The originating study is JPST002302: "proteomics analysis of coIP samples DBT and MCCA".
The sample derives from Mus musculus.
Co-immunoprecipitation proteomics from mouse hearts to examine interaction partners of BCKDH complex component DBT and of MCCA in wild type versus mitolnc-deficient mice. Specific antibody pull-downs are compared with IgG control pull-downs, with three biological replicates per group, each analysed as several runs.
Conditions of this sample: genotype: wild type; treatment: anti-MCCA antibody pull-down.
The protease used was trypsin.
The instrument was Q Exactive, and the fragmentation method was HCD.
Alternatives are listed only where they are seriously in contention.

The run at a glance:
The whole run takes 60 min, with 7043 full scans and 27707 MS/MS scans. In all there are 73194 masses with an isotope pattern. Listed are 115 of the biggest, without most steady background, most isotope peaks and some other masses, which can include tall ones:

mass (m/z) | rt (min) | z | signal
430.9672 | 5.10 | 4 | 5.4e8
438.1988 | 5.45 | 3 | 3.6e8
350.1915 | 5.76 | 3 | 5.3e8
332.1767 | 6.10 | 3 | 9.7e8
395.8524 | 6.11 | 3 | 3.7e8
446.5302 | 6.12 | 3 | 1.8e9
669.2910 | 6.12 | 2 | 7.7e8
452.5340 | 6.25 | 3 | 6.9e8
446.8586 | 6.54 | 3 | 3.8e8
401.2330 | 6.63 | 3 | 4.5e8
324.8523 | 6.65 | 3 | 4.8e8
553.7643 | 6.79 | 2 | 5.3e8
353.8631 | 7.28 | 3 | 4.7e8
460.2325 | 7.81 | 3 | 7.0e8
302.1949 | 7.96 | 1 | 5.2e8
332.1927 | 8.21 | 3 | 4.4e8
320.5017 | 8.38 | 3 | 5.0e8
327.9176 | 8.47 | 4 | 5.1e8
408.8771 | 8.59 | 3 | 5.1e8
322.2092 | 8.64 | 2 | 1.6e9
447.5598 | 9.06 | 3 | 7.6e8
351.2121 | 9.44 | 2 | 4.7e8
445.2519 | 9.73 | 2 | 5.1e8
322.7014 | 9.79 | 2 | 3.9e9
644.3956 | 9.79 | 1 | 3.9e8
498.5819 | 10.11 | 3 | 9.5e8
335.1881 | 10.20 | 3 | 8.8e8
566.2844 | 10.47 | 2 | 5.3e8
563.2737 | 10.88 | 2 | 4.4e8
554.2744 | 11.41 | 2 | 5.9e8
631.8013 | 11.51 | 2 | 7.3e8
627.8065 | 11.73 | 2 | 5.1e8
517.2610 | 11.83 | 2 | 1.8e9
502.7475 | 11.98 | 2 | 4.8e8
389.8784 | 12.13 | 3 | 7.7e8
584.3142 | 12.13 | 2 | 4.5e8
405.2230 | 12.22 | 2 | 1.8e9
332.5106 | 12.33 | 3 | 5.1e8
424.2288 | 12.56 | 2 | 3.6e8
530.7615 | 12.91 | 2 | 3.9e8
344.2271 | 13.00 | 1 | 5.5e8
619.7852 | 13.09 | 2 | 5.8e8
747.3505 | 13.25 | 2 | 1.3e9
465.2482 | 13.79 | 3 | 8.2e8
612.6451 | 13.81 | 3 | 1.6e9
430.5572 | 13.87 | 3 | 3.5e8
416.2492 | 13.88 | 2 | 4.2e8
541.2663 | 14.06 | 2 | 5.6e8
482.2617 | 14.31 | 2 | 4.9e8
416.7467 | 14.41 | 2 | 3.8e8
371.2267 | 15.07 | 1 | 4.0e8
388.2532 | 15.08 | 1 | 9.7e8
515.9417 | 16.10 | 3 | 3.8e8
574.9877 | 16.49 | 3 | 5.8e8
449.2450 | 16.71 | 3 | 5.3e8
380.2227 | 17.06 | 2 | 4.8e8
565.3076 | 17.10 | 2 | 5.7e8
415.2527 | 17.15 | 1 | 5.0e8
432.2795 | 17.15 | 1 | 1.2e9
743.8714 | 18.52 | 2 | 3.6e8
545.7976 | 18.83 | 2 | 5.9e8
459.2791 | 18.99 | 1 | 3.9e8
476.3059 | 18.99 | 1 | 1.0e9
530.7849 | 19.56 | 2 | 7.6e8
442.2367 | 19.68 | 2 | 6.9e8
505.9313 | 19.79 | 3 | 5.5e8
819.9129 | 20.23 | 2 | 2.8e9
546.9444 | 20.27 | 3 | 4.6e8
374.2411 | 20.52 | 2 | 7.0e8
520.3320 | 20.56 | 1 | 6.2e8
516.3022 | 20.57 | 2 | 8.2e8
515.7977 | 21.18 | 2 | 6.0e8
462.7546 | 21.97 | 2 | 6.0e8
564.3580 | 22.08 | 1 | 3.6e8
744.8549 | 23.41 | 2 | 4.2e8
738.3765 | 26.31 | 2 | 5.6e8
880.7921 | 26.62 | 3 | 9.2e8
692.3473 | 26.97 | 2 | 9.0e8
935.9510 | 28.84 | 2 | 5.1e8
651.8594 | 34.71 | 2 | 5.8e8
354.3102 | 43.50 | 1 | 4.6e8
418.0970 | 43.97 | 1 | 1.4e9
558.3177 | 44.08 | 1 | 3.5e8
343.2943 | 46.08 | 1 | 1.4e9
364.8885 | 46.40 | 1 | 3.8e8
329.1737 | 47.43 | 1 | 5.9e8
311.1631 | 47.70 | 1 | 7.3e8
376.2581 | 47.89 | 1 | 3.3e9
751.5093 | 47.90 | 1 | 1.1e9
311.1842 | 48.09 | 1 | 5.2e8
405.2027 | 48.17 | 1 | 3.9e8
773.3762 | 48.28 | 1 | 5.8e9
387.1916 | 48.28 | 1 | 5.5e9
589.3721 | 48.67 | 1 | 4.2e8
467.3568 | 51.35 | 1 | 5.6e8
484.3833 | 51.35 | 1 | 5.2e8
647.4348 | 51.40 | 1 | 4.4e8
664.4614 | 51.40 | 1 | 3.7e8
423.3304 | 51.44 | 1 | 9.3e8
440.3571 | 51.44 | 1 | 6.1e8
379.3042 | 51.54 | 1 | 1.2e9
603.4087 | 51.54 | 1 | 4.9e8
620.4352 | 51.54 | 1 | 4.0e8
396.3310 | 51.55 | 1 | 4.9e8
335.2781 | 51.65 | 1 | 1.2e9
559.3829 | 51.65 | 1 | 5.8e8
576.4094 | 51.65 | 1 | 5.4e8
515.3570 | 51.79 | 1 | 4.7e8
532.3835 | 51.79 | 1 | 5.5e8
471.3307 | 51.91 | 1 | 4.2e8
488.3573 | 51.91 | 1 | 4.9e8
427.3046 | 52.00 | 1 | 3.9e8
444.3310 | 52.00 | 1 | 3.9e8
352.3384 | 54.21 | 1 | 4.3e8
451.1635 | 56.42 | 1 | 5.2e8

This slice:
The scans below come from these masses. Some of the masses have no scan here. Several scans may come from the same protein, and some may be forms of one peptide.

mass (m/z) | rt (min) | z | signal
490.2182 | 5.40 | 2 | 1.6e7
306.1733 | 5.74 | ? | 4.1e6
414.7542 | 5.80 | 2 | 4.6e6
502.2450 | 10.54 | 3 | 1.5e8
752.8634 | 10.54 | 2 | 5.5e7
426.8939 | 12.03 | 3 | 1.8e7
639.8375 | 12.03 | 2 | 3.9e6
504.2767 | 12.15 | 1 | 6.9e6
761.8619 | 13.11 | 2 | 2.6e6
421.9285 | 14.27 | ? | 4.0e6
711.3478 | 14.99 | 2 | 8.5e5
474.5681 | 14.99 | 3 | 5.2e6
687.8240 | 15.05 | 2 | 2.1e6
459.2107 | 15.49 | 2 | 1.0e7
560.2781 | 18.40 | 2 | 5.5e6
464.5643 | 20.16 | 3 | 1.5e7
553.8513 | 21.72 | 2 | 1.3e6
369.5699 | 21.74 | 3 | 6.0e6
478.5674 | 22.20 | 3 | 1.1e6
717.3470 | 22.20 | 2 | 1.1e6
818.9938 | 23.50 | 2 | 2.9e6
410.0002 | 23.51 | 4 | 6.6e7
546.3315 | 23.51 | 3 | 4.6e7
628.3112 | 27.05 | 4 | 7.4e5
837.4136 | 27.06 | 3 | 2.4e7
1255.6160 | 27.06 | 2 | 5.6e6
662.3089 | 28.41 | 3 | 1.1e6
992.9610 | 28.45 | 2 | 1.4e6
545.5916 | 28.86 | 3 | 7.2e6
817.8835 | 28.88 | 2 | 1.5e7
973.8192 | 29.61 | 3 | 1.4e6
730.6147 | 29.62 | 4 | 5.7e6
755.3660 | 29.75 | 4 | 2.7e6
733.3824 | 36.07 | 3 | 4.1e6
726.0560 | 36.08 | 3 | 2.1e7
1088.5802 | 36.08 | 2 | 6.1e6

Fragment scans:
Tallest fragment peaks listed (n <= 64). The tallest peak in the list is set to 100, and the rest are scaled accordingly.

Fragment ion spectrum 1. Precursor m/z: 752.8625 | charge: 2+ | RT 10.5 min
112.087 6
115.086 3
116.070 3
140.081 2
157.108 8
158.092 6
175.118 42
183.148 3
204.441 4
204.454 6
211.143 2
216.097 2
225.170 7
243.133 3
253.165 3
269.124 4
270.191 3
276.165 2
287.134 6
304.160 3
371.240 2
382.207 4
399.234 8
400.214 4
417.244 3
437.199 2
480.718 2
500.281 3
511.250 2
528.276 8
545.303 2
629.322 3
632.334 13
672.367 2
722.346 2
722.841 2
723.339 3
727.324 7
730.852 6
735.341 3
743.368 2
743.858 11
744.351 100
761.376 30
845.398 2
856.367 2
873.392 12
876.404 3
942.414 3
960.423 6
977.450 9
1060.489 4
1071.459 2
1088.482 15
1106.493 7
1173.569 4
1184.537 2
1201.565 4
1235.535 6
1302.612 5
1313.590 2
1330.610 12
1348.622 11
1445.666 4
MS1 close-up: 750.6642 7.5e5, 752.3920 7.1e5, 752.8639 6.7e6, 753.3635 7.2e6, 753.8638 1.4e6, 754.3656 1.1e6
Top hit: RLEETDESQLER - secure
Protein: Titin (Ttn, A2ASS6)
Fragment annotation: 175.118 y1, 304.160 y2, 417.244 y3, 545.303 y4, 632.334 y5, 761.376 y6, 876.404 y7, 977.450 y8, 1106.493 y9, 1235.535 y10, 1348.622 y11, 270.191 b2, 399.234 b3, 528.276 b4, 629.322 b5, 744.351 b6, 873.392 b7, 437.199 b7^2+, 960.423 b8, 480.718 b8^2+, 1088.482 b9, 1201.565 b10, 1330.610 b11, 157.108 y1-18, 158.092 y1-17, 287.134 y2-17, 400.214 y3-17, 743.368 y6-18, 253.165 b2-17, 382.207 b3-17, 511.250 b4-17, 727.324 b6-17, 856.367 b7-17, 942.414 b8-18, 1071.459 b9-17, 1184.537 b10-17, 1313.590 b11-17, 371.240 a3, 500.281 a4, 845.398 a7, 1060.489 a9, 1173.569 a10, 1302.612 a11, 743.858 precursor-18^2+, 216.097 internal SQ, 243.133 internal LE, 112.087 imm(R-17)

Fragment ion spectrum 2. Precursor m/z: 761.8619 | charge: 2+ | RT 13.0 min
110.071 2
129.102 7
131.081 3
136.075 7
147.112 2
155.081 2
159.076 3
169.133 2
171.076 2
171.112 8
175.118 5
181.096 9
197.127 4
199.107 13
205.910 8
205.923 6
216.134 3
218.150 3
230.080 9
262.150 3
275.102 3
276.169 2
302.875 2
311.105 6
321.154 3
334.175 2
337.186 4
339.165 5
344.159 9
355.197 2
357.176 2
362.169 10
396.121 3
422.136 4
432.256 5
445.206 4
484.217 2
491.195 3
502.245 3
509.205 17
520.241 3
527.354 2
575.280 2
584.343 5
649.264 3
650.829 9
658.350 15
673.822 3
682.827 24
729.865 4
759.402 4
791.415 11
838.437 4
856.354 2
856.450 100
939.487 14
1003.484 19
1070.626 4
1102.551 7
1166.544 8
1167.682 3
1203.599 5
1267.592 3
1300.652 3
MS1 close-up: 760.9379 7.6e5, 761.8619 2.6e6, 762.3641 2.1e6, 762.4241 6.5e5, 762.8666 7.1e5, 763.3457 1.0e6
Top hit: SAPTYM(+15.99)PTPEAVSR - secure
Protein: Titin (Ttn, A2ASS6)
Fragment annotation: 175.118 y1, 262.150 y2, 432.256 y4, 658.350 y6, 759.402 y7, 856.450 y8, 1003.484 y9, 502.245 y9^2+, 1166.544 y10, 1267.592 y11, 682.827 y12^2+, 159.076 b2, 357.176 b4, 520.241 b5, 838.437 y8-18, 939.487 y9-64, 1102.551 y10-64, 1203.599 y11-64, 1300.652 y12-64, 650.829 y12-64^2+, 673.822 y12-18^2+, 339.165 b4-18, 649.264 b6-18, 131.081 a2, 729.865 precursor-64^2+, 171.112 internal AV, 181.096 internal PT-18, 199.107 internal PT, 311.105 internal YM(+15.99), 344.159 internal PTY-18, 362.169 internal PTY, 509.205 internal PTYM(+15.99), 136.075 imm(Y)

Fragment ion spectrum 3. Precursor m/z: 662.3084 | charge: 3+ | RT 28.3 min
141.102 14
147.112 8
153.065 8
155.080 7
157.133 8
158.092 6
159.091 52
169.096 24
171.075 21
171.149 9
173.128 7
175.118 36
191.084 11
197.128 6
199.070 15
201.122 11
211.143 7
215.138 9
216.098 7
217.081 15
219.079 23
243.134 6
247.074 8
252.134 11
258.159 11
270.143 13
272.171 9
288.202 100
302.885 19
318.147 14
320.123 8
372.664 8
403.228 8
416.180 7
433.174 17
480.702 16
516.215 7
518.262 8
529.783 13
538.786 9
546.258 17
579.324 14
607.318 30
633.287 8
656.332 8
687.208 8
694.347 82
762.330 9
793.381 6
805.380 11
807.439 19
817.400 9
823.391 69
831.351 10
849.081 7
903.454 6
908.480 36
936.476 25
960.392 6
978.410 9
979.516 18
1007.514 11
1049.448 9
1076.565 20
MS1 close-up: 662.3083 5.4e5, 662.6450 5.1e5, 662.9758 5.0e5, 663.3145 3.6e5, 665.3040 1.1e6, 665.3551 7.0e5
Top hit: M(+15.99)AVDISESEAIESGFDIR - secure
Protein: Titin (Ttn, A2ASS6)
Fragment annotation: 175.118 y1, 288.202 y2, 403.228 y3, 607.318 y5, 694.347 y6, 823.391 y7, 936.476 y8, 1007.514 y9, 219.079 b2, 318.147 b3, 433.174 b4, 546.258 b5, 633.287 b6, 762.330 b7, 978.410 b9, 1049.448 b10, 158.092 y1-17, 805.380 y7-18, 155.080 b2-64, 831.351 b8-18, 960.392 b9-18, 191.084 a2, 518.262 a5, 173.128 internal IS-28, 199.070 internal SE-18, 201.122 internal IS, 215.138 internal IE-28, 217.081 internal SE, 243.134 internal IE, 320.123 internal GFD

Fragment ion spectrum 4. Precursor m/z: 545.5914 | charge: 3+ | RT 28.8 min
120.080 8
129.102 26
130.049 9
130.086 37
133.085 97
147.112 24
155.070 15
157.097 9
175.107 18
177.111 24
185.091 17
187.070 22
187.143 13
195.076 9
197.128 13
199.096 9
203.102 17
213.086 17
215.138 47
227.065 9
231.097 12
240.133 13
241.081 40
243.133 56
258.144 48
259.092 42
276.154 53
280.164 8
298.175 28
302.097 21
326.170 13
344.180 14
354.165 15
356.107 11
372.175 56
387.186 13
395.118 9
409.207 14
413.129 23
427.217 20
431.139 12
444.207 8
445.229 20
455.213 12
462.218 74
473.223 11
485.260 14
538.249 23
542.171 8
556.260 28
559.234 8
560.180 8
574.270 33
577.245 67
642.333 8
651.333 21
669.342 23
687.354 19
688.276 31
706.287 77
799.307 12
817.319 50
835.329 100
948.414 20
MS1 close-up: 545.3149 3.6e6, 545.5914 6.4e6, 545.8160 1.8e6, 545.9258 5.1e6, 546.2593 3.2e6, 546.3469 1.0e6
Top hit: TTLEELLEEDGEEK - secure
Protein: Titin (Ttn, A2ASS6)
Fragment annotation: 147.112 y1, 276.154 y2, 462.218 y4, 577.245 y5, 706.287 y6, 835.329 y7, 948.414 y8, 203.102 b2, 445.229 b4, 574.270 b5, 687.354 b6, 129.102 y1-18, 130.086 y1-17, 258.144 y2-18, 387.186 y3-18, 444.207 y4-18, 559.234 y5-18, 688.276 y6-18, 817.319 y7-18, 185.091 b2-18, 298.175 b3-18, 427.217 b4-18, 556.260 b5-18, 669.342 b6-18, 175.107 a2, 187.070 internal GE, 187.143 internal TL-28, 197.128 internal TL-18, 215.138 internal TL, 231.097 internal EE-28, 241.081 internal EE-18, 243.133 internal LE, 259.092 internal EE, 302.097 internal EDG, 326.170 internal TLE-18, 344.180 internal TLE, 354.165 internal LEE-18, 372.175 internal LEE, 431.139 internal EEDG, 473.223 internal TLEE, 485.260 internal LEEL

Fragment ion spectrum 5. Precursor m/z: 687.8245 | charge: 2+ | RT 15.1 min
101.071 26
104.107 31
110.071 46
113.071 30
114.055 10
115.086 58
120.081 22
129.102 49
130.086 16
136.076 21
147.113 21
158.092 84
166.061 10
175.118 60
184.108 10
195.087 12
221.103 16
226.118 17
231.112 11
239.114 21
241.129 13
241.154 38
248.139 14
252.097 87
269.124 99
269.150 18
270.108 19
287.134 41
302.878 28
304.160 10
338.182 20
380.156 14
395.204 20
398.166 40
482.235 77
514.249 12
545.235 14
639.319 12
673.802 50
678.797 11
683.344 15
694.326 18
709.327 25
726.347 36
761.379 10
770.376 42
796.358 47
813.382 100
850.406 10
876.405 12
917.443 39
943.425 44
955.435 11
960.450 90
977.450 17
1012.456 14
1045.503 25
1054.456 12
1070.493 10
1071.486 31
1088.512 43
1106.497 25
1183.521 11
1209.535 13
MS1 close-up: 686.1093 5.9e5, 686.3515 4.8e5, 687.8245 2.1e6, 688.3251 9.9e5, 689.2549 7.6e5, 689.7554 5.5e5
Relative to scan 1, the neutral mass is about 130.08 Da lighter. Recurring here: scan 1's y1, y2, y6, y7, y8 and y9. Moved by the same mass: that scan's b3 to 269.150 (b2 here), b10 to 1071.486 (b9 here).
Top hit: (+26.02)-LEETDESQLER - probable
Protein: Titin (Ttn, A2ASS6)
Fragment annotation: 175.118 y1, 304.160 y2, 761.379 y6, 876.405 y7, 977.450 y8, 1106.497 y9, 269.150 b2, 1071.486 b9, 158.092 y1-17, 287.134 y2-17, 545.235 y9-17^2+, 1054.456 b9-17, 241.154 a2, 101.071 imm(Q)

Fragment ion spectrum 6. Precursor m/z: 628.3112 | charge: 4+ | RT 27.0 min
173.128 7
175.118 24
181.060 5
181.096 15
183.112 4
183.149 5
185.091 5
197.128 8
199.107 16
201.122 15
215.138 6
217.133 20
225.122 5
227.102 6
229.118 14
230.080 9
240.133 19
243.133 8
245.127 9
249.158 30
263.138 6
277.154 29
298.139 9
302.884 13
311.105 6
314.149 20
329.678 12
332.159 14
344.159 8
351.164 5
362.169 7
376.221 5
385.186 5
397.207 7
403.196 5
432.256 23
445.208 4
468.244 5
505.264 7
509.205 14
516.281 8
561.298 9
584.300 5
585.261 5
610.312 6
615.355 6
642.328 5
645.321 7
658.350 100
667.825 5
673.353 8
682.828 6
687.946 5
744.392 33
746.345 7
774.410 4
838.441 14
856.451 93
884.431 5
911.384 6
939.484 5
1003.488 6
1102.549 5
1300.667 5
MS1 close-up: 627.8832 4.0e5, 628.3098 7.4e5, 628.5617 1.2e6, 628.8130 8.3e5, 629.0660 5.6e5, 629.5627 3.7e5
Compared with scan 2, this peptide measures about 987.51 Da heavier. The peaks in common include scan 2's y1, y4, y6, y8, y9 and y12^2+.
Top hit: LYVEPAAPFSAPTYM(+15.99)PTPEAVSR - secure
Protein: Titin (Ttn, A2ASS6)
Fragment annotation: 175.118 y1, 432.256 y4, 561.298 y5, 658.350 y6, 329.678 y6^2+, 856.451 y8, 1003.488 y9, 682.828 y12^2+, 277.154 b2, 376.221 b3, 505.264 b4, 673.353 b6, 744.392 b7, 245.127 y2-17, 838.441 y8-18, 939.484 y9-64, 1102.549 y10-64, 249.158 a2, 181.096 internal PT-18, 199.107 internal PT, 201.122 internal VE-28, 227.102 internal EP, 229.118 internal VE, 240.133 internal PAA, 263.138 internal YV, 298.139 internal EPA, 311.105 internal YM(+15.99), 314.149 internal PFS-18, 332.159 internal PFS, 344.159 internal PTY-18, 362.169 internal PTY, 397.207 internal VEPA, 403.196 internal APFS, 509.205 internal PTYM(+15.99)

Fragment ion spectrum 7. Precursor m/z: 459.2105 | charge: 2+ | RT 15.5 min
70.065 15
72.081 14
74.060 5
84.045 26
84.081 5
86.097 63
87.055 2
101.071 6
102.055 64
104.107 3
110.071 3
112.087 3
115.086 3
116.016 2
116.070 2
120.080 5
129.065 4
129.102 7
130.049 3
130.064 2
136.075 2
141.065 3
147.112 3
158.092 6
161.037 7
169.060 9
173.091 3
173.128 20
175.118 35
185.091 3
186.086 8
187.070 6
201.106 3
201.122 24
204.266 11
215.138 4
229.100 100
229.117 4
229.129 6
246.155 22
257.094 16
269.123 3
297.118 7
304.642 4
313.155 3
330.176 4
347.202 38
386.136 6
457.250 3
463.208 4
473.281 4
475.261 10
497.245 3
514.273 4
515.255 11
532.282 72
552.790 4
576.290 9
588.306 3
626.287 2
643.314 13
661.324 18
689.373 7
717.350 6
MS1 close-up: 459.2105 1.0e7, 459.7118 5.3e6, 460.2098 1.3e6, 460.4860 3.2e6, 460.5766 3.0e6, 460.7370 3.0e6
Top hit: C(+39.99)LEGQTAR - favoured
Protein: Titin (Ttn, A2ASS6), if the peptide is right
Fragment annotation: 175.118 y1, 246.155 y2, 347.202 y3, 475.261 y4, 532.282 y5, 661.324 y6, 257.094 b2, 386.136 b3, 158.092 y1-17, 229.129 y2-17, 330.176 y3-17, 457.250 y4-18, 514.273 y5-18, 515.255 y5-17, 643.314 y6-18, 116.016 a1, 229.100 a2, 169.060 internal EG-18, 173.091 internal TA, 186.086 internal GQ, 187.070 internal EG, 74.060 imm(T), 84.045 imm(E-18), 86.097 imm(L/I), 101.071 imm(Q), 102.055 imm(E), 112.087 imm(R-17)

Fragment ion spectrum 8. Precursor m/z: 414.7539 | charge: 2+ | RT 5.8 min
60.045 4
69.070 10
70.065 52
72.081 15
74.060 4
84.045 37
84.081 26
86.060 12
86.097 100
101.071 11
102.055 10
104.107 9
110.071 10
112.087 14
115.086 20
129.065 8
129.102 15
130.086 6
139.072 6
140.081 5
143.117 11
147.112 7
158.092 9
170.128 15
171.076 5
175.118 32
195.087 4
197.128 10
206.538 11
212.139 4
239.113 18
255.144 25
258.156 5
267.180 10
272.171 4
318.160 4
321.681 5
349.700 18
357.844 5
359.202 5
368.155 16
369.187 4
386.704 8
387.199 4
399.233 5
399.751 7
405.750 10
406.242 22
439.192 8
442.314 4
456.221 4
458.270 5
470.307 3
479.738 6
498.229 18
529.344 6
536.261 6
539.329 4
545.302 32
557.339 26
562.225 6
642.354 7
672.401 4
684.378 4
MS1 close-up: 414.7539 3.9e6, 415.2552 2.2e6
Top hit: IR(+14.02)SVSPR - favoured
Protein: Titin (Ttn, A2ASS6), if the peptide is right
Fragment annotation: 175.118 y1, 272.171 y2, 359.202 y3, 458.270 y4, 545.302 y5, 470.307 b4, 557.339 b5, 158.092 y1-17, 255.144 y2-17, 349.700 y6-17^2+, 267.180 b2-17, 539.329 b5-18, 442.314 a4, 529.344 a5, 405.750 precursor-18^2+, 406.242 precursor-17^2+, 258.156 internal R(+14.02)S, 60.045 imm(S), 70.065 imm(P), 72.081 imm(V), 86.097 imm(L/I), 112.087 imm(R-17)

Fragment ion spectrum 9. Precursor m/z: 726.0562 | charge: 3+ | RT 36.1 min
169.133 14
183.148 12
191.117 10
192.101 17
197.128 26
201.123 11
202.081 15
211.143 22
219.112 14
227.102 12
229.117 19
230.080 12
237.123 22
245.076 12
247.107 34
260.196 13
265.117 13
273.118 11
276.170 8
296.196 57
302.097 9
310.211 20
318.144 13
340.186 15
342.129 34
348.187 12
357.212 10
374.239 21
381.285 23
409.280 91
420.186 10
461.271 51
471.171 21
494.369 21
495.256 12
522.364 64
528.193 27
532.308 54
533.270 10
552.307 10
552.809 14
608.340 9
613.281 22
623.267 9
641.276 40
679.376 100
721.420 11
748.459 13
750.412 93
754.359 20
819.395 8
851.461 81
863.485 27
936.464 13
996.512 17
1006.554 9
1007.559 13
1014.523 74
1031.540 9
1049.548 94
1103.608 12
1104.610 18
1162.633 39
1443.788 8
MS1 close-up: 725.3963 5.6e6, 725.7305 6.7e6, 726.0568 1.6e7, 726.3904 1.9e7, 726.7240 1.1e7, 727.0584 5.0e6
Top hit: IPVVLPEDEGIYTAFASNIK - secure
Protein: Titin (Ttn, A2ASS6)
Fragment annotation: 260.196 y2, 374.239 y3, 461.271 y4, 532.308 y5, 679.376 y6, 750.412 y7, 851.461 y8, 1014.523 y9, 211.143 b2, 310.211 b3, 409.280 b4, 522.364 b5, 748.459 b7, 863.485 b8, 1049.548 b10, 1162.633 b11, 357.212 y3-17, 996.512 y9-18, 1031.540 b10-18, 183.148 a2, 381.285 a4, 494.369 a5, 169.133 internal PV-28, 191.117 internal AF-28, 197.128 internal PV, 202.081 internal SN, 219.112 internal AF, 227.102 internal PE, 237.123 internal YT-28, 245.076 internal ED, 247.107 internal YT-18, 265.117 internal YT, 273.118 internal ASN, 296.196 internal PVV, 302.097 internal DEG, 340.186 internal LPE, 342.129 internal PED, 420.186 internal FASN, 471.171 internal PEDE, 528.193 internal PEDEG, 641.276 internal PEDEGI

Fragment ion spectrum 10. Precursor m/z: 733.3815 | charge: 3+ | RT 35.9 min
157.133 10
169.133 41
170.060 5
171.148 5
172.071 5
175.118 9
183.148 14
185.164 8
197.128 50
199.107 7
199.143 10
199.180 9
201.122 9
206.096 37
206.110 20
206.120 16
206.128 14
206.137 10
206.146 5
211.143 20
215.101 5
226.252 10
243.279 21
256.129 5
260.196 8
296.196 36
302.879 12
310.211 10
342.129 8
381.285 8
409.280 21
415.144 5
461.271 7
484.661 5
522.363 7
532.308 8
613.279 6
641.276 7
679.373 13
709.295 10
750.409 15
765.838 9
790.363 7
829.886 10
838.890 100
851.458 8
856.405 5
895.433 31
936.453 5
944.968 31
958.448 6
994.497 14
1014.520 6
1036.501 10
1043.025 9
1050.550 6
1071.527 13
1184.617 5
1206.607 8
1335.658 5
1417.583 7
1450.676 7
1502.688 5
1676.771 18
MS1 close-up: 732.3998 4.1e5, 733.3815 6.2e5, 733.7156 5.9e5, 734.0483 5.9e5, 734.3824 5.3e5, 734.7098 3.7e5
Relative to scan 9, this peptide measures about 21.98 Da heavier. Shared peaks include scan 9's b4, b5, y2, y4, y5, y6, y7 and y8. Shifted by that mass: that scan's b10 to 1071.527, b11 to 1184.617.
Top hit: IPVVLPEDEGIYTAFASNIK, carrying a sodium ion in place of a proton (+21.982 Da) at an undetermined site - probable
Protein: Titin (Ttn, A2ASS6)
Fragment annotation: 260.196 y2, 461.271 y4, 532.308 y5, 679.373 y6, 750.409 y7, 851.458 y8, 1335.658 y12, 1450.676 y13, 790.363 y14^2+, 1676.771 y15, 838.890 y15^2+, 895.433 y16^2+, 944.968 y17^2+, 994.497 y18^2+, 1043.025 y19^2+, 211.143 b2, 310.211 b3, 409.280 b4, 522.363 b5, 1071.527 b10, 1184.617 b11, 829.886 y15-18^2+, 936.453 y17-17^2+, 183.148 a2, 381.285 a4, 169.133 internal PV-28, 171.148 internal VV-28, 197.128 internal PV, 199.143 internal VV, 296.196 internal PVV, 342.129 internal PED

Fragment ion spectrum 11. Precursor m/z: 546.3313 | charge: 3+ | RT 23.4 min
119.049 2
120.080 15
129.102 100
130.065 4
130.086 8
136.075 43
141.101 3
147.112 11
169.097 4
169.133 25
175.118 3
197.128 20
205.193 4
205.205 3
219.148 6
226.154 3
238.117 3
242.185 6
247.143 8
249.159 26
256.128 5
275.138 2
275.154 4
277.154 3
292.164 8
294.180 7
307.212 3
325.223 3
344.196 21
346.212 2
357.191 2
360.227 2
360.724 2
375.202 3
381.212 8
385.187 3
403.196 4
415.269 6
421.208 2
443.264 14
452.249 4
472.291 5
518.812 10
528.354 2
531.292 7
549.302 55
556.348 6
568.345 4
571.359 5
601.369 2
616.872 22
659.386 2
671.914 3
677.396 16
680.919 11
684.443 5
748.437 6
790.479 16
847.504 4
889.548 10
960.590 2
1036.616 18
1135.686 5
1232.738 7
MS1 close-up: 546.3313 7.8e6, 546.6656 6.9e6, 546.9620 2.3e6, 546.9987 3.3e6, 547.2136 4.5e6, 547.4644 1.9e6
Top hit: LYKPVFVLKPASFK - secure
Protein: Titin (Ttn, A2ASS6)
Fragment annotation: 147.112 y1, 294.180 y2, 381.212 y3, 452.249 y4, 549.302 y5, 275.154 y5^2+, 677.396 y6, 790.479 y7, 889.548 y8, 1036.616 y9, 518.812 y9^2+, 1135.686 y10, 568.345 y10^2+, 1232.738 y11, 616.872 y11^2+, 680.919 y12^2+, 277.154 b2, 601.369 b5, 748.437 b6, 847.504 b7, 960.590 b8, 129.102 y1-18, 130.086 y1-17, 531.292 y5-18, 659.386 y6-18, 671.914 y12-18^2+, 249.159 a2, 141.101 internal PA-28, 169.097 internal PA, 169.133 internal PV-28, 197.128 internal PV, 219.148 internal VF-28, 226.154 internal KP, 238.117 internal PAS-18, 242.185 internal LK, 247.143 internal VF, 256.128 internal PAS, 292.164 internal YK, 325.223 internal KPV, 344.196 internal PVF, 346.212 internal VFV, 360.227 internal FVL, 403.196 internal PASF, 443.264 internal PVFV, 472.291 internal KPVF, 556.348 internal PVFVL, 684.443 internal PVFVLK, 120.080 imm(F), 136.075 imm(Y)

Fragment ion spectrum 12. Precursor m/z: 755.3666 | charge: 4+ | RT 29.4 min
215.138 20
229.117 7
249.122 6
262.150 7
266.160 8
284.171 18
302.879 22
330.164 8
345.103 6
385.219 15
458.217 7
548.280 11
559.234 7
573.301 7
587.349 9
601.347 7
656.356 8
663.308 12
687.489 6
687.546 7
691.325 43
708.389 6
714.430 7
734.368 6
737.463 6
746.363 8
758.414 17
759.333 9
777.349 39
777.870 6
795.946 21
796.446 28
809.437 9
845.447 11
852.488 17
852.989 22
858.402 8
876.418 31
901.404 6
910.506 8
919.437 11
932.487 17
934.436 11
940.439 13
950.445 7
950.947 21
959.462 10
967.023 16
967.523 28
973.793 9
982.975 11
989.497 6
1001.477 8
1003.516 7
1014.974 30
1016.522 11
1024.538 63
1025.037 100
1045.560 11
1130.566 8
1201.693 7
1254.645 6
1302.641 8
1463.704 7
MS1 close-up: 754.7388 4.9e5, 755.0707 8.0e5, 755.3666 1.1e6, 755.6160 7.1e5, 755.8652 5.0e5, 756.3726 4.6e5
Top hit: VVGRPM(+15.99)PETFWFHN(+0.98)GQQIVNDYTHK isolated at M+1 - probable
Protein: Titin (Ttn, A2ASS6)
Fragment annotation: 284.171 y2, 385.219 y3, 548.280 y4, 663.308 y5, 777.349 y6, 876.418 y7, 989.497 y8, 1302.641 y11, 777.870 y13^2+, 691.325 y22^4+, 940.439 y23^3+, 656.356 b6, 1130.566 b10, 1463.704 b12, 858.402 b14^2+, 950.947 b16^2+, 1014.974 b17^2+, 266.160 y2-18, 759.333 y6-18, 458.217 internal GRPM(+15.99)

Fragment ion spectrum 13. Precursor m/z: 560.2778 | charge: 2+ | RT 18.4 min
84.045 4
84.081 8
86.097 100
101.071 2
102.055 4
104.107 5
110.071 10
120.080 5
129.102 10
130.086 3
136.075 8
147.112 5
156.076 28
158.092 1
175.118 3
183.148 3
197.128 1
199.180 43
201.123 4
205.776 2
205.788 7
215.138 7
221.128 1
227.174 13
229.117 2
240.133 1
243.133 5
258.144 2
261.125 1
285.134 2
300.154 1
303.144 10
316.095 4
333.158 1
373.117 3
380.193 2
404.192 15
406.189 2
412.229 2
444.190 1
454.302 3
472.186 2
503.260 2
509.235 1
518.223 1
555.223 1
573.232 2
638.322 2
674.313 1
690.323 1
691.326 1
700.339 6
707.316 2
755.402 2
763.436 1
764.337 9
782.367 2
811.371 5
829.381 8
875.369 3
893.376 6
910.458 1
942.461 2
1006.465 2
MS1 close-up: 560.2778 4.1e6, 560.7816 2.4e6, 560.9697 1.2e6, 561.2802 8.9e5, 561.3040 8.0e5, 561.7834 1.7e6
Top hit: ILEGM(+15.99)GVTFH - secure
Protein: Titin (Ttn, A2ASS6)
Fragment annotation: 156.076 y1, 303.144 y2, 404.192 y3, 503.260 y4, 707.316 y6, 764.337 y7, 893.376 y8, 1006.465 y9, 227.174 b2, 285.134 y2-18, 700.339 y7-64, 829.381 y8-64, 875.369 y8-18, 942.461 y9-64, 199.180 a2, 201.123 internal VT, 215.138 internal LE-28, 240.133 internal GVT-18, 243.133 internal LE, 258.144 internal GVT, 300.154 internal LEG, 84.045 imm(E-18), 86.097 imm(L/I), 102.055 imm(E), 110.071 imm(H), 120.080 imm(F)

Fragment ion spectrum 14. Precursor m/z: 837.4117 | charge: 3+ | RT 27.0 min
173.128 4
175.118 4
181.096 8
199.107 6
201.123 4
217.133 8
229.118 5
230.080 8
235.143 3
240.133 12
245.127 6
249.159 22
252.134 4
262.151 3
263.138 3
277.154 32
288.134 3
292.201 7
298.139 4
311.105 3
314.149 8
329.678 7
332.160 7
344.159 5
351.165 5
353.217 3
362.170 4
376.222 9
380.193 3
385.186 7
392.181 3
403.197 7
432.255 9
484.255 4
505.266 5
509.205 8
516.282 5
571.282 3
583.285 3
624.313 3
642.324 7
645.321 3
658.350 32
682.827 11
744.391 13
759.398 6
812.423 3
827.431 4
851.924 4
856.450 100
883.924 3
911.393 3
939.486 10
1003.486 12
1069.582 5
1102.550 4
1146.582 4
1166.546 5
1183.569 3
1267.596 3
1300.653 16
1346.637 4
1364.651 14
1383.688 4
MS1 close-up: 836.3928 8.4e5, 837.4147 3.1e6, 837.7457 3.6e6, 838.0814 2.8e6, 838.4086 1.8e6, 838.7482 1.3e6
Same neutral mass as scan 6, in a different charge state and at about the same time. The peaks in common include scan 6's b7, y1, y4, y6, y6^2+, y8, y9 and y12^2+.
Top hit: LYVEPAAPFSAPTYM(+15.99)PTPEAVSR - secure
Protein: Titin (Ttn, A2ASS6)
Fragment annotation: 175.118 y1, 262.151 y2, 432.255 y4, 658.350 y6, 329.678 y6^2+, 759.398 y7, 856.450 y8, 1003.486 y9, 1166.546 y10, 1267.596 y11, 1364.651 y12, 682.827 y12^2+, 883.924 y16^2+, 277.154 b2, 376.222 b3, 505.266 b4, 744.391 b7, 1146.582 b11, 245.127 y2-17, 939.486 y9-64, 1102.550 y10-64, 1300.653 y12-64, 1346.637 y12-18, 851.924 y16-64^2+, 249.159 a2, 181.096 internal PT-18, 199.107 internal PT, 201.123 internal VE-28, 229.118 internal VE, 235.143 internal YV-28, 240.133 internal PAA, 263.138 internal YV, 298.139 internal EPA, 311.105 internal YM(+15.99), 314.149 internal PFS-18, 332.160 internal PFS, 344.159 internal PTY-18, 362.170 internal PTY, 392.181 internal YVE, 403.197 internal APFS, 484.255 internal PAAPF, 509.205 internal PTYM(+15.99), 571.282 internal PAAPFS

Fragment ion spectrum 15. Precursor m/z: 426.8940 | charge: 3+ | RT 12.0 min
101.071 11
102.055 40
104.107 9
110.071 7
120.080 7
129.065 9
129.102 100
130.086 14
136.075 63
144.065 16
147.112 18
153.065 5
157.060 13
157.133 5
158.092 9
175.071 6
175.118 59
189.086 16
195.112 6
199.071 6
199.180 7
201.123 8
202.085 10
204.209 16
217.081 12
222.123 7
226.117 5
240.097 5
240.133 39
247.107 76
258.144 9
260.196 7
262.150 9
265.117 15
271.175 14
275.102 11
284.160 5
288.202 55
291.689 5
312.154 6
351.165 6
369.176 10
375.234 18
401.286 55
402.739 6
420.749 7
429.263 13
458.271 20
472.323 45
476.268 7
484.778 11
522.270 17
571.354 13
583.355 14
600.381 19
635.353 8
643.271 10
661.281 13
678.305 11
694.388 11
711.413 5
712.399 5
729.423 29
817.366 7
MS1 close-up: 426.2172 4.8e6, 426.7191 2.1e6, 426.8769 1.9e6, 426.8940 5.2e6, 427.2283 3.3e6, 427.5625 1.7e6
Top hit: EYEKEQALIR - secure
Protein: Titin (Ttn, A2ASS6)
Fragment annotation: 175.118 y1, 288.202 y2, 401.286 y3, 472.323 y4, 600.381 y5, 729.423 y6, 429.263 y7^2+, 158.092 y1-17, 271.175 y2-17, 583.355 y5-17, 711.413 y6-18, 712.399 y6-17, 420.749 y7-17^2+, 484.778 y8-18^2+, 275.102 b2-18, 661.281 b5-18, 102.055 a1, 265.117 a2, 240.133 internal EK-18, 258.144 internal EK, 101.071 imm(Q), 136.075 imm(Y)

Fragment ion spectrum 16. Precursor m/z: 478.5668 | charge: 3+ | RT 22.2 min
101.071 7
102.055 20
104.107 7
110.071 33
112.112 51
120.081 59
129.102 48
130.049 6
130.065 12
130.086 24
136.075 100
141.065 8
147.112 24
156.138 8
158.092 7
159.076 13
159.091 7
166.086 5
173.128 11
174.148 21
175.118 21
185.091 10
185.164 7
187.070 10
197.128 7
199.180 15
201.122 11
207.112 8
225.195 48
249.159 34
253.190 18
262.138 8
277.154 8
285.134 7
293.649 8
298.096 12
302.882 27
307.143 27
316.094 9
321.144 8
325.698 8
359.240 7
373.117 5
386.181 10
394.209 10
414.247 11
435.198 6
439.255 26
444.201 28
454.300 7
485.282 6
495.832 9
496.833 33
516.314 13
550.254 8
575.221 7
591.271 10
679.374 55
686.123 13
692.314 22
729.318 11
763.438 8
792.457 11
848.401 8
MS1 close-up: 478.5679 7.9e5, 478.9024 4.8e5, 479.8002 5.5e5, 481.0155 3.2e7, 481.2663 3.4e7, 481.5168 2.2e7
Top hit: (+26.02)-ILEGM(+15.99)GVTFHC(+57.02)K - probable
Protein: Titin (Ttn, A2ASS6)
Fragment annotation: 147.112 y1, 307.143 y2, 444.201 y3, 591.271 y4, 692.314 y5, 848.401 y7, 253.190 b2, 439.255 b4, 129.102 y1-18, 130.086 y1-17, 112.112 a1, 225.195 a2, 386.181 internal TFH, 102.055 imm(E), 110.071 imm(H), 120.081 imm(F)

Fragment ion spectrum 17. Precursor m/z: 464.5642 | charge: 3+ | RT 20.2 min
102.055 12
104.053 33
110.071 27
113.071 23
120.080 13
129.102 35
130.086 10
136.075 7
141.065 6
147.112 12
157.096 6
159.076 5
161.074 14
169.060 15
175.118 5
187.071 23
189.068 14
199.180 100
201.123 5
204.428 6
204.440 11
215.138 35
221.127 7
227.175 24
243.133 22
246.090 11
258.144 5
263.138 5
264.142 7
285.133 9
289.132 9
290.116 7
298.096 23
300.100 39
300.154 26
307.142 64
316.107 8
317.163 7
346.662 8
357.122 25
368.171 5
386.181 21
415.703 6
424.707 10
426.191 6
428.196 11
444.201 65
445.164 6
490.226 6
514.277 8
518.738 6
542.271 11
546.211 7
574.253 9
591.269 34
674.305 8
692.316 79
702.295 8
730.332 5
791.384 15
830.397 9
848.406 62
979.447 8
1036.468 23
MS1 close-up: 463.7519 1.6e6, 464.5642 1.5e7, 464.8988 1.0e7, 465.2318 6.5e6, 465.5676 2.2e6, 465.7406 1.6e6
Compared with scan 16, the neutral mass is about 42.01 Da lighter. Recurring here: scan 16's y1, y2, y3, y4, y5 and y7.
Top hit: ILEGMGVTFHC(+57.02)K - secure
Protein: Titin (Ttn, A2ASS6)
Fragment annotation: 147.112 y1, 307.142 y2, 444.201 y3, 591.269 y4, 692.316 y5, 346.662 y5^2+, 791.384 y6, 848.406 y7, 424.707 y7^2+, 979.447 y8, 490.226 y8^2+, 1036.468 y9, 518.738 y9^2+, 227.175 b2, 129.102 y1-18, 130.086 y1-17, 289.132 y2-18, 290.116 y2-17, 426.191 y3-18, 674.305 y5-18, 830.397 y7-18, 415.703 y7-18^2+, 199.180 a2, 157.096 internal GV, 159.076 internal EG-28, 161.074 internal GM-28, 169.060 internal EG-18, 187.071 internal EG, 189.068 internal GM, 201.123 internal VT, 215.138 internal LE-28, 243.133 internal LE, 246.090 internal GMG, 258.144 internal GVT, 285.133 internal FH, 298.096 internal HC(+57.02), 300.154 internal LEG, 368.171 internal TFH-18, 386.181 internal TFH, 445.164 internal FHC(+57.02), 546.211 internal TFHC(+57.02), 102.055 imm(E), 104.053 imm(M), 110.071 imm(H), 120.080 imm(F)

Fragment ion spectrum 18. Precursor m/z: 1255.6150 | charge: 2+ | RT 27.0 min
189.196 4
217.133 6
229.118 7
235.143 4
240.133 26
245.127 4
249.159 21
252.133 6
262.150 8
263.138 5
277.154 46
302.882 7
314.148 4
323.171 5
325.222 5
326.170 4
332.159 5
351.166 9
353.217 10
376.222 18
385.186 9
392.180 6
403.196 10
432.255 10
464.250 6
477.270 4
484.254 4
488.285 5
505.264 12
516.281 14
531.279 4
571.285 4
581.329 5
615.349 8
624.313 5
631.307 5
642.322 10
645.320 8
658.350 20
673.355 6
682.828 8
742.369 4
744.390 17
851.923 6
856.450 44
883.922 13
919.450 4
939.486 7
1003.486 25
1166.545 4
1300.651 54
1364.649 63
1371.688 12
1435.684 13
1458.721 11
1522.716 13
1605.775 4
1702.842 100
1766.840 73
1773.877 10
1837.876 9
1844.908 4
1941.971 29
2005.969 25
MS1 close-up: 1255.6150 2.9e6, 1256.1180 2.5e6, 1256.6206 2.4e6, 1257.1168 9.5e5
Same neutral mass as scan 6, at another charge and at about the same time. Recurring here: scan 6's b4, b6, b7, y4, y6, y8, y9 and y12^2+.
Top hit: LYVEPAAPFSAPTYM(+15.99)PTPEAVSR - secure
Protein: Titin (Ttn, A2ASS6)
Fragment annotation: 262.150 y2, 432.255 y4, 658.350 y6, 856.450 y8, 1003.486 y9, 1166.545 y10, 1364.649 y12, 682.828 y12^2+, 1435.684 y13, 1522.716 y14, 1766.840 y16, 883.922 y16^2+, 1837.876 y17, 2005.969 y19, 277.154 b2, 376.222 b3, 505.264 b4, 673.355 b6, 744.390 b7, 742.369 y7-17, 939.486 y9-64, 1300.651 y12-64, 1371.688 y13-64, 1458.721 y14-64, 1702.842 y16-64, 851.923 y16-64^2+, 1773.877 y17-64, 1844.908 y18-64, 1941.971 y19-64, 249.159 a2, 477.270 a4, 217.133 internal PF-28, 229.118 internal VE, 235.143 internal YV-28, 240.133 internal PAA, 245.127 internal PF, 263.138 internal YV, 314.148 internal PFS-18, 326.170 internal VEP, 332.159 internal PFS, 392.180 internal YVE, 403.196 internal APFS, 484.254 internal PAAPF, 571.285 internal PAAPFS

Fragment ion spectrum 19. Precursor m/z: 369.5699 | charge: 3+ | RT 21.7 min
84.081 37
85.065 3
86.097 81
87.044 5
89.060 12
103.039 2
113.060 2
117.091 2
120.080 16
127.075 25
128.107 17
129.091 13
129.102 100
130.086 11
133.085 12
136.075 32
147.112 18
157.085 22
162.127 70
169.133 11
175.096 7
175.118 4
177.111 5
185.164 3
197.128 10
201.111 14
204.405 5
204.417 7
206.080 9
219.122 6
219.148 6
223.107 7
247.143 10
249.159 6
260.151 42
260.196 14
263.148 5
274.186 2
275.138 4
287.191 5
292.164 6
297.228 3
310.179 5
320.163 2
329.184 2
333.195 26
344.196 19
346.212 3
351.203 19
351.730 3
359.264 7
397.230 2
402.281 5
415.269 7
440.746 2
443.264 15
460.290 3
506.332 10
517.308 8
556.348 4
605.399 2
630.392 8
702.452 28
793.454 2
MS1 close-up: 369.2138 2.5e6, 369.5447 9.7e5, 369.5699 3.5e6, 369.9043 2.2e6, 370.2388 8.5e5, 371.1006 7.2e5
Against scan 11, this peptide measures about 530.28 Da lighter. Recurring here: scan 11's y1. Moved by the same mass: that scan's y7 to 260.196 (y2 here), y8 to 359.264 (y3 here), y9 to 506.332 (y4 here), y10 to 605.399 (y5 here), y11 to 702.452 (y6 here).
Top hit: LYKPVFVLK - secure
Protein: Titin (Ttn, A2ASS6)
Fragment annotation: 147.112 y1, 260.196 y2, 359.264 y3, 506.332 y4, 605.399 y5, 702.452 y6, 351.730 y6^2+, 129.102 y1-18, 130.086 y1-17, 249.159 a2, 344.196 internal PVF, 346.212 internal VFV, 443.264 internal PVFV, 556.348 internal PVFVL, 84.081 imm(K-17), 86.097 imm(L/I), 120.080 imm(F), 136.075 imm(Y)

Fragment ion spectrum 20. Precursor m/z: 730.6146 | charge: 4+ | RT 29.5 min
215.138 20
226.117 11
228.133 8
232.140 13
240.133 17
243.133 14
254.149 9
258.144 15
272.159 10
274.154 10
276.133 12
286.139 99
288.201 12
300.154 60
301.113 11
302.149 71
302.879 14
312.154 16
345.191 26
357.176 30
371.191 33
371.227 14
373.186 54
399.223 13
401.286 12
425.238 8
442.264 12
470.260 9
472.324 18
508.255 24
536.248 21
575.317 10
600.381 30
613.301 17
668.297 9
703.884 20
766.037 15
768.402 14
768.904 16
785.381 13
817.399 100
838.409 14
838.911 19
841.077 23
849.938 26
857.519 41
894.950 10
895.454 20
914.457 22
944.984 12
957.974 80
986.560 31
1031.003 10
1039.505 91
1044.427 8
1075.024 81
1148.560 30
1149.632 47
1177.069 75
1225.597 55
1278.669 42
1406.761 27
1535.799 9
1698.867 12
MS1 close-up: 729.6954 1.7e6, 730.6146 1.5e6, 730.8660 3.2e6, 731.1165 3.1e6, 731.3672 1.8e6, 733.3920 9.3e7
Compared with scan 15, this peptide measures about 1640.77 Da heavier. Shared peaks include that scan's y2, y3, y4 and y5.
Top hit: VGEIAPGFAYSEYEKEYEKEQALIR - secure
Protein: Titin (Ttn, A2ASS6)
Fragment annotation: 288.201 y2, 401.286 y3, 472.324 y4, 600.381 y5, 857.519 y7, 986.560 y8, 1149.632 y9, 575.317 y9^2+, 1278.669 y10, 1406.761 y11, 703.884 y11^2+, 1535.799 y12, 768.402 y12^2+, 1698.867 y13, 849.938 y13^2+, 914.457 y14^2+, 957.974 y15^2+, 1039.505 y16^2+, 1075.024 y17^2+, 1148.560 y18^2+, 766.037 y18^3+, 1177.069 y19^2+, 1225.597 y20^2+, 817.399 y20^3+, 841.077 y21^3+, 286.139 b3, 399.223 b4, 470.260 b5, 258.144 a3, 371.227 a4, 442.264 a5, 215.138 internal EI-28, 226.117 internal APG, 243.133 internal EI, 276.133 internal GFA, 300.154 internal GEI, 302.149 internal PGF, 371.191 internal GEIA, 373.186 internal APGF, 536.248 internal PGFAY, 768.904 y12^2+ iso1

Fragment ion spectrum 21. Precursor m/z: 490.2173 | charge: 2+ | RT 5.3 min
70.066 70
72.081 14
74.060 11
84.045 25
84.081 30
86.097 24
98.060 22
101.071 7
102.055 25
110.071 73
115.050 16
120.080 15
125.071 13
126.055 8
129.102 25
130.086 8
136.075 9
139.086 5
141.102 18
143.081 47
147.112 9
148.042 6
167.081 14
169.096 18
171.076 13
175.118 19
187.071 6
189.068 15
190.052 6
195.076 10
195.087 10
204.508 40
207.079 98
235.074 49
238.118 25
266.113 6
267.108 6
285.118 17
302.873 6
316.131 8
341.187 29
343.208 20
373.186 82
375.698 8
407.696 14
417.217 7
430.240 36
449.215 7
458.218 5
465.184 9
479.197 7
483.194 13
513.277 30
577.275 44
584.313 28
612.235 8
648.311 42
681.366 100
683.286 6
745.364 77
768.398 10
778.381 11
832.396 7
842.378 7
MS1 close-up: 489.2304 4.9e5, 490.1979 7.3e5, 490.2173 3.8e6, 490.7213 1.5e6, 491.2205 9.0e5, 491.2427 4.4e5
Top hit: M(+15.99)SPAM(+15.99)SPAR - secure
Protein: Titin (Ttn, A2ASS6)
Fragment annotation: 175.118 y1, 343.208 y3, 430.240 y4, 577.275 y5, 648.311 y6, 745.364 y7, 373.186 y7^2+, 832.396 y8, 235.074 b2, 513.277 y5-64, 584.313 y6-64, 681.366 y7-64, 341.187 y7-64^2+, 768.398 y8-64, 407.696 y8-18^2+, 171.076 b2-64, 207.079 a2, 458.218 precursor-64^2+, 316.131 internal PAM(+15.99), 70.066 imm(P)

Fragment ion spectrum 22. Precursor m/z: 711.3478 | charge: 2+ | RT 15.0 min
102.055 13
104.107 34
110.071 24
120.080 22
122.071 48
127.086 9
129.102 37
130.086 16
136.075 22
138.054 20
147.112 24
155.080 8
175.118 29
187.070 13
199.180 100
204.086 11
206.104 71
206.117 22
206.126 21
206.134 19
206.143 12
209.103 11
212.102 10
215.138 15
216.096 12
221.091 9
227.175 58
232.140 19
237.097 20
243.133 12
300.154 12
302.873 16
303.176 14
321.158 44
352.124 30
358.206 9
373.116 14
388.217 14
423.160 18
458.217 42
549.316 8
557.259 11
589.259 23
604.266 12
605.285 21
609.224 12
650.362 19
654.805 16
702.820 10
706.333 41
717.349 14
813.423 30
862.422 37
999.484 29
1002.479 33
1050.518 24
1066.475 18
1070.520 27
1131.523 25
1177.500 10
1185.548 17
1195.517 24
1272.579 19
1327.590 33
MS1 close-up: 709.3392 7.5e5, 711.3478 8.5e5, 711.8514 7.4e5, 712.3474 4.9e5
Compared with scan 17, this peptide measures about 30.01 Da heavier. The peaks in common include that scan's b2 and y1. Moved by the same mass: that scan's y9 to 1066.475.
Top hit: ILEGM(+15.99)GVTFHC(+71.04)K - probable
Protein: Titin (Ttn, A2ASS6)
Fragment annotation: 147.112 y1, 321.158 y2, 458.217 y3, 605.285 y4, 706.333 y5, 862.422 y7, 1066.475 y9, 1195.517 y10, 654.805 y11^2+, 227.175 b2, 129.102 y1-18, 130.086 y1-17, 1002.479 y9-64, 1131.523 y10-64, 1177.500 y10-18, 589.259 y10-18^2+, 199.180 a2, 300.154 internal LEG, 102.055 imm(E), 110.071 imm(H), 120.080 imm(F)

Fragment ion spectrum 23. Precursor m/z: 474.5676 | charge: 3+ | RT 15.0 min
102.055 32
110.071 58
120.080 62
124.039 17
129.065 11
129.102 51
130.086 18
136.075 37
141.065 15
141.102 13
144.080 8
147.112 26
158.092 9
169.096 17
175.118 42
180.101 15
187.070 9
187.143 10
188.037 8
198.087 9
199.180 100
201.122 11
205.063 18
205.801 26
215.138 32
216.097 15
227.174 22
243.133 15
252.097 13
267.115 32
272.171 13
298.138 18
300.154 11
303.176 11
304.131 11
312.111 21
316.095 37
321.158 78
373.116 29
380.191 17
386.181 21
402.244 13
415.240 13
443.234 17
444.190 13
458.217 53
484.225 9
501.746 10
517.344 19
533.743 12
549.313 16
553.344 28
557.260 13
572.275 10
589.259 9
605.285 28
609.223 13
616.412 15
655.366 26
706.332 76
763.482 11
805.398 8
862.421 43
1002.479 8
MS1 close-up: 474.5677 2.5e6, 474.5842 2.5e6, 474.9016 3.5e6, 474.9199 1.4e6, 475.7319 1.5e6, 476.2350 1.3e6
Same neutral mass as scan 22, in a different charge state and at about the same time. Shared peaks include scan 22's b2, y1, y2, y3, y4, y5 and y7.
Top hit: ILEGM(+15.99)GVTFHC(+71.04)K - probable
Protein: Titin (Ttn, A2ASS6)
Fragment annotation: 147.112 y1, 321.158 y2, 458.217 y3, 605.285 y4, 706.332 y5, 805.398 y6, 862.421 y7, 533.743 y9^2+, 227.174 b2, 129.102 y1-18, 130.086 y1-17, 304.131 y2-17, 1002.479 y9-64, 501.746 y9-64^2+, 589.259 y10-18^2+, 199.180 a2, 187.070 internal EG, 201.122 internal VT, 205.063 internal GM(+15.99), 215.138 internal LE-28, 243.133 internal LE, 300.154 internal LEG, 312.111 internal HC(+71.04), 386.181 internal TFH, 102.055 imm(E), 110.071 imm(H), 120.080 imm(F)

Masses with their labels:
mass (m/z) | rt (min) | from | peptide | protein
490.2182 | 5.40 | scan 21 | M(+15.99)SPAM(+15.99)SPAR | Ttn
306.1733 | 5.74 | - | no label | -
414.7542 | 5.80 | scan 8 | IR(+14.02)SVSPR (uncertain) | Ttn, if the peptide is right
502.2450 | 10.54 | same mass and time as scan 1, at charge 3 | RLEETDESQLER | Ttn
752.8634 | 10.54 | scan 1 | RLEETDESQLER | Ttn
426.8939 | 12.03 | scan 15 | EYEKEQALIR | Ttn
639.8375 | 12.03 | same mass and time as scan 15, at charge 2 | EYEKEQALIR | Ttn
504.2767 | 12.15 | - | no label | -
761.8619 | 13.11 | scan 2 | SAPTYM(+15.99)PTPEAVSR | Ttn
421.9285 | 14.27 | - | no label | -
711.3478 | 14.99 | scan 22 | ILEGM(+15.99)GVTFHC(+71.04)K | Ttn
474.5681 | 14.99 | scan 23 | ILEGM(+15.99)GVTFHC(+71.04)K | Ttn
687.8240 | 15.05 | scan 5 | (+26.02)-LEETDESQLER | Ttn
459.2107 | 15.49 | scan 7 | C(+39.99)LEGQTAR (uncertain) | Ttn, if the peptide is right
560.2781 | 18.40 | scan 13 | ILEGM(+15.99)GVTFH | Ttn
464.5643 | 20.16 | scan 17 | ILEGMGVTFHC(+57.02)K | Ttn
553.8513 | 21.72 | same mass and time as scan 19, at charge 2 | LYKPVFVLK | Ttn
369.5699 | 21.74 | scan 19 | LYKPVFVLK | Ttn
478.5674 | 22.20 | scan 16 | (+26.02)-ILEGM(+15.99)GVTFHC(+57.02)K | Ttn
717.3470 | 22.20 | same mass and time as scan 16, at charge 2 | (+26.02)-ILEGM(+15.99)GVTFHC(+57.02)K | Ttn
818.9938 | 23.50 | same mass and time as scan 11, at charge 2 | LYKPVFVLKPASFK | Ttn
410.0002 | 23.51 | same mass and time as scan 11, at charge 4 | LYKPVFVLKPASFK | Ttn
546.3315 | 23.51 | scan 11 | LYKPVFVLKPASFK | Ttn
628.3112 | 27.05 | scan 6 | LYVEPAAPFSAPTYM(+15.99)PTPEAVSR | Ttn
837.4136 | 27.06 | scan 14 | LYVEPAAPFSAPTYM(+15.99)PTPEAVSR | Ttn
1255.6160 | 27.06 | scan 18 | LYVEPAAPFSAPTYM(+15.99)PTPEAVSR | Ttn
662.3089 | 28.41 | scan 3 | M(+15.99)AVDISESEAIESGFDIR | Ttn
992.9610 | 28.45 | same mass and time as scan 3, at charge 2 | M(+15.99)AVDISESEAIESGFDIR | Ttn
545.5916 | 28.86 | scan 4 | TTLEELLEEDGEEK | Ttn
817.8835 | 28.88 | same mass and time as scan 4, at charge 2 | TTLEELLEEDGEEK | Ttn
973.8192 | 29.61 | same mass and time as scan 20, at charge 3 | VGEIAPGFAYSEYEKEYEKEQALIR | Ttn
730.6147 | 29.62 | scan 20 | VGEIAPGFAYSEYEKEYEKEQALIR | Ttn
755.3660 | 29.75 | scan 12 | VVGRPM(+15.99)PETFWFHN(+0.98)GQQIVNDYTHK isolated at M+1 | Ttn
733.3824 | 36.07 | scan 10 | IPVVLPEDEGIYTAFASNIK and a sodium ion in place of a proton (+21.982 Da), position not fixed by the fragments | Ttn
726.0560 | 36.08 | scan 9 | IPVVLPEDEGIYTAFASNIK | Ttn
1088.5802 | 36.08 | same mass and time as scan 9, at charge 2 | IPVVLPEDEGIYTAFASNIK | Ttn

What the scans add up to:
- Scans 1, 2, 3, 4, 5, 6, 9, 10, 11, 12, 13, 14, 15, 16, 17, 18, 19, 20, 21, 22 and 23: 15 peptides of Titin (Ttn, A2ASS6). These scans cover residues 1204-1228, 1267-1298, 1304-1315, 1353-1372, 1381-1403, 1419-1427, 1448-1473 and 1486-1510 of its 35213 residues. Scans 7 and 8 may belong here too.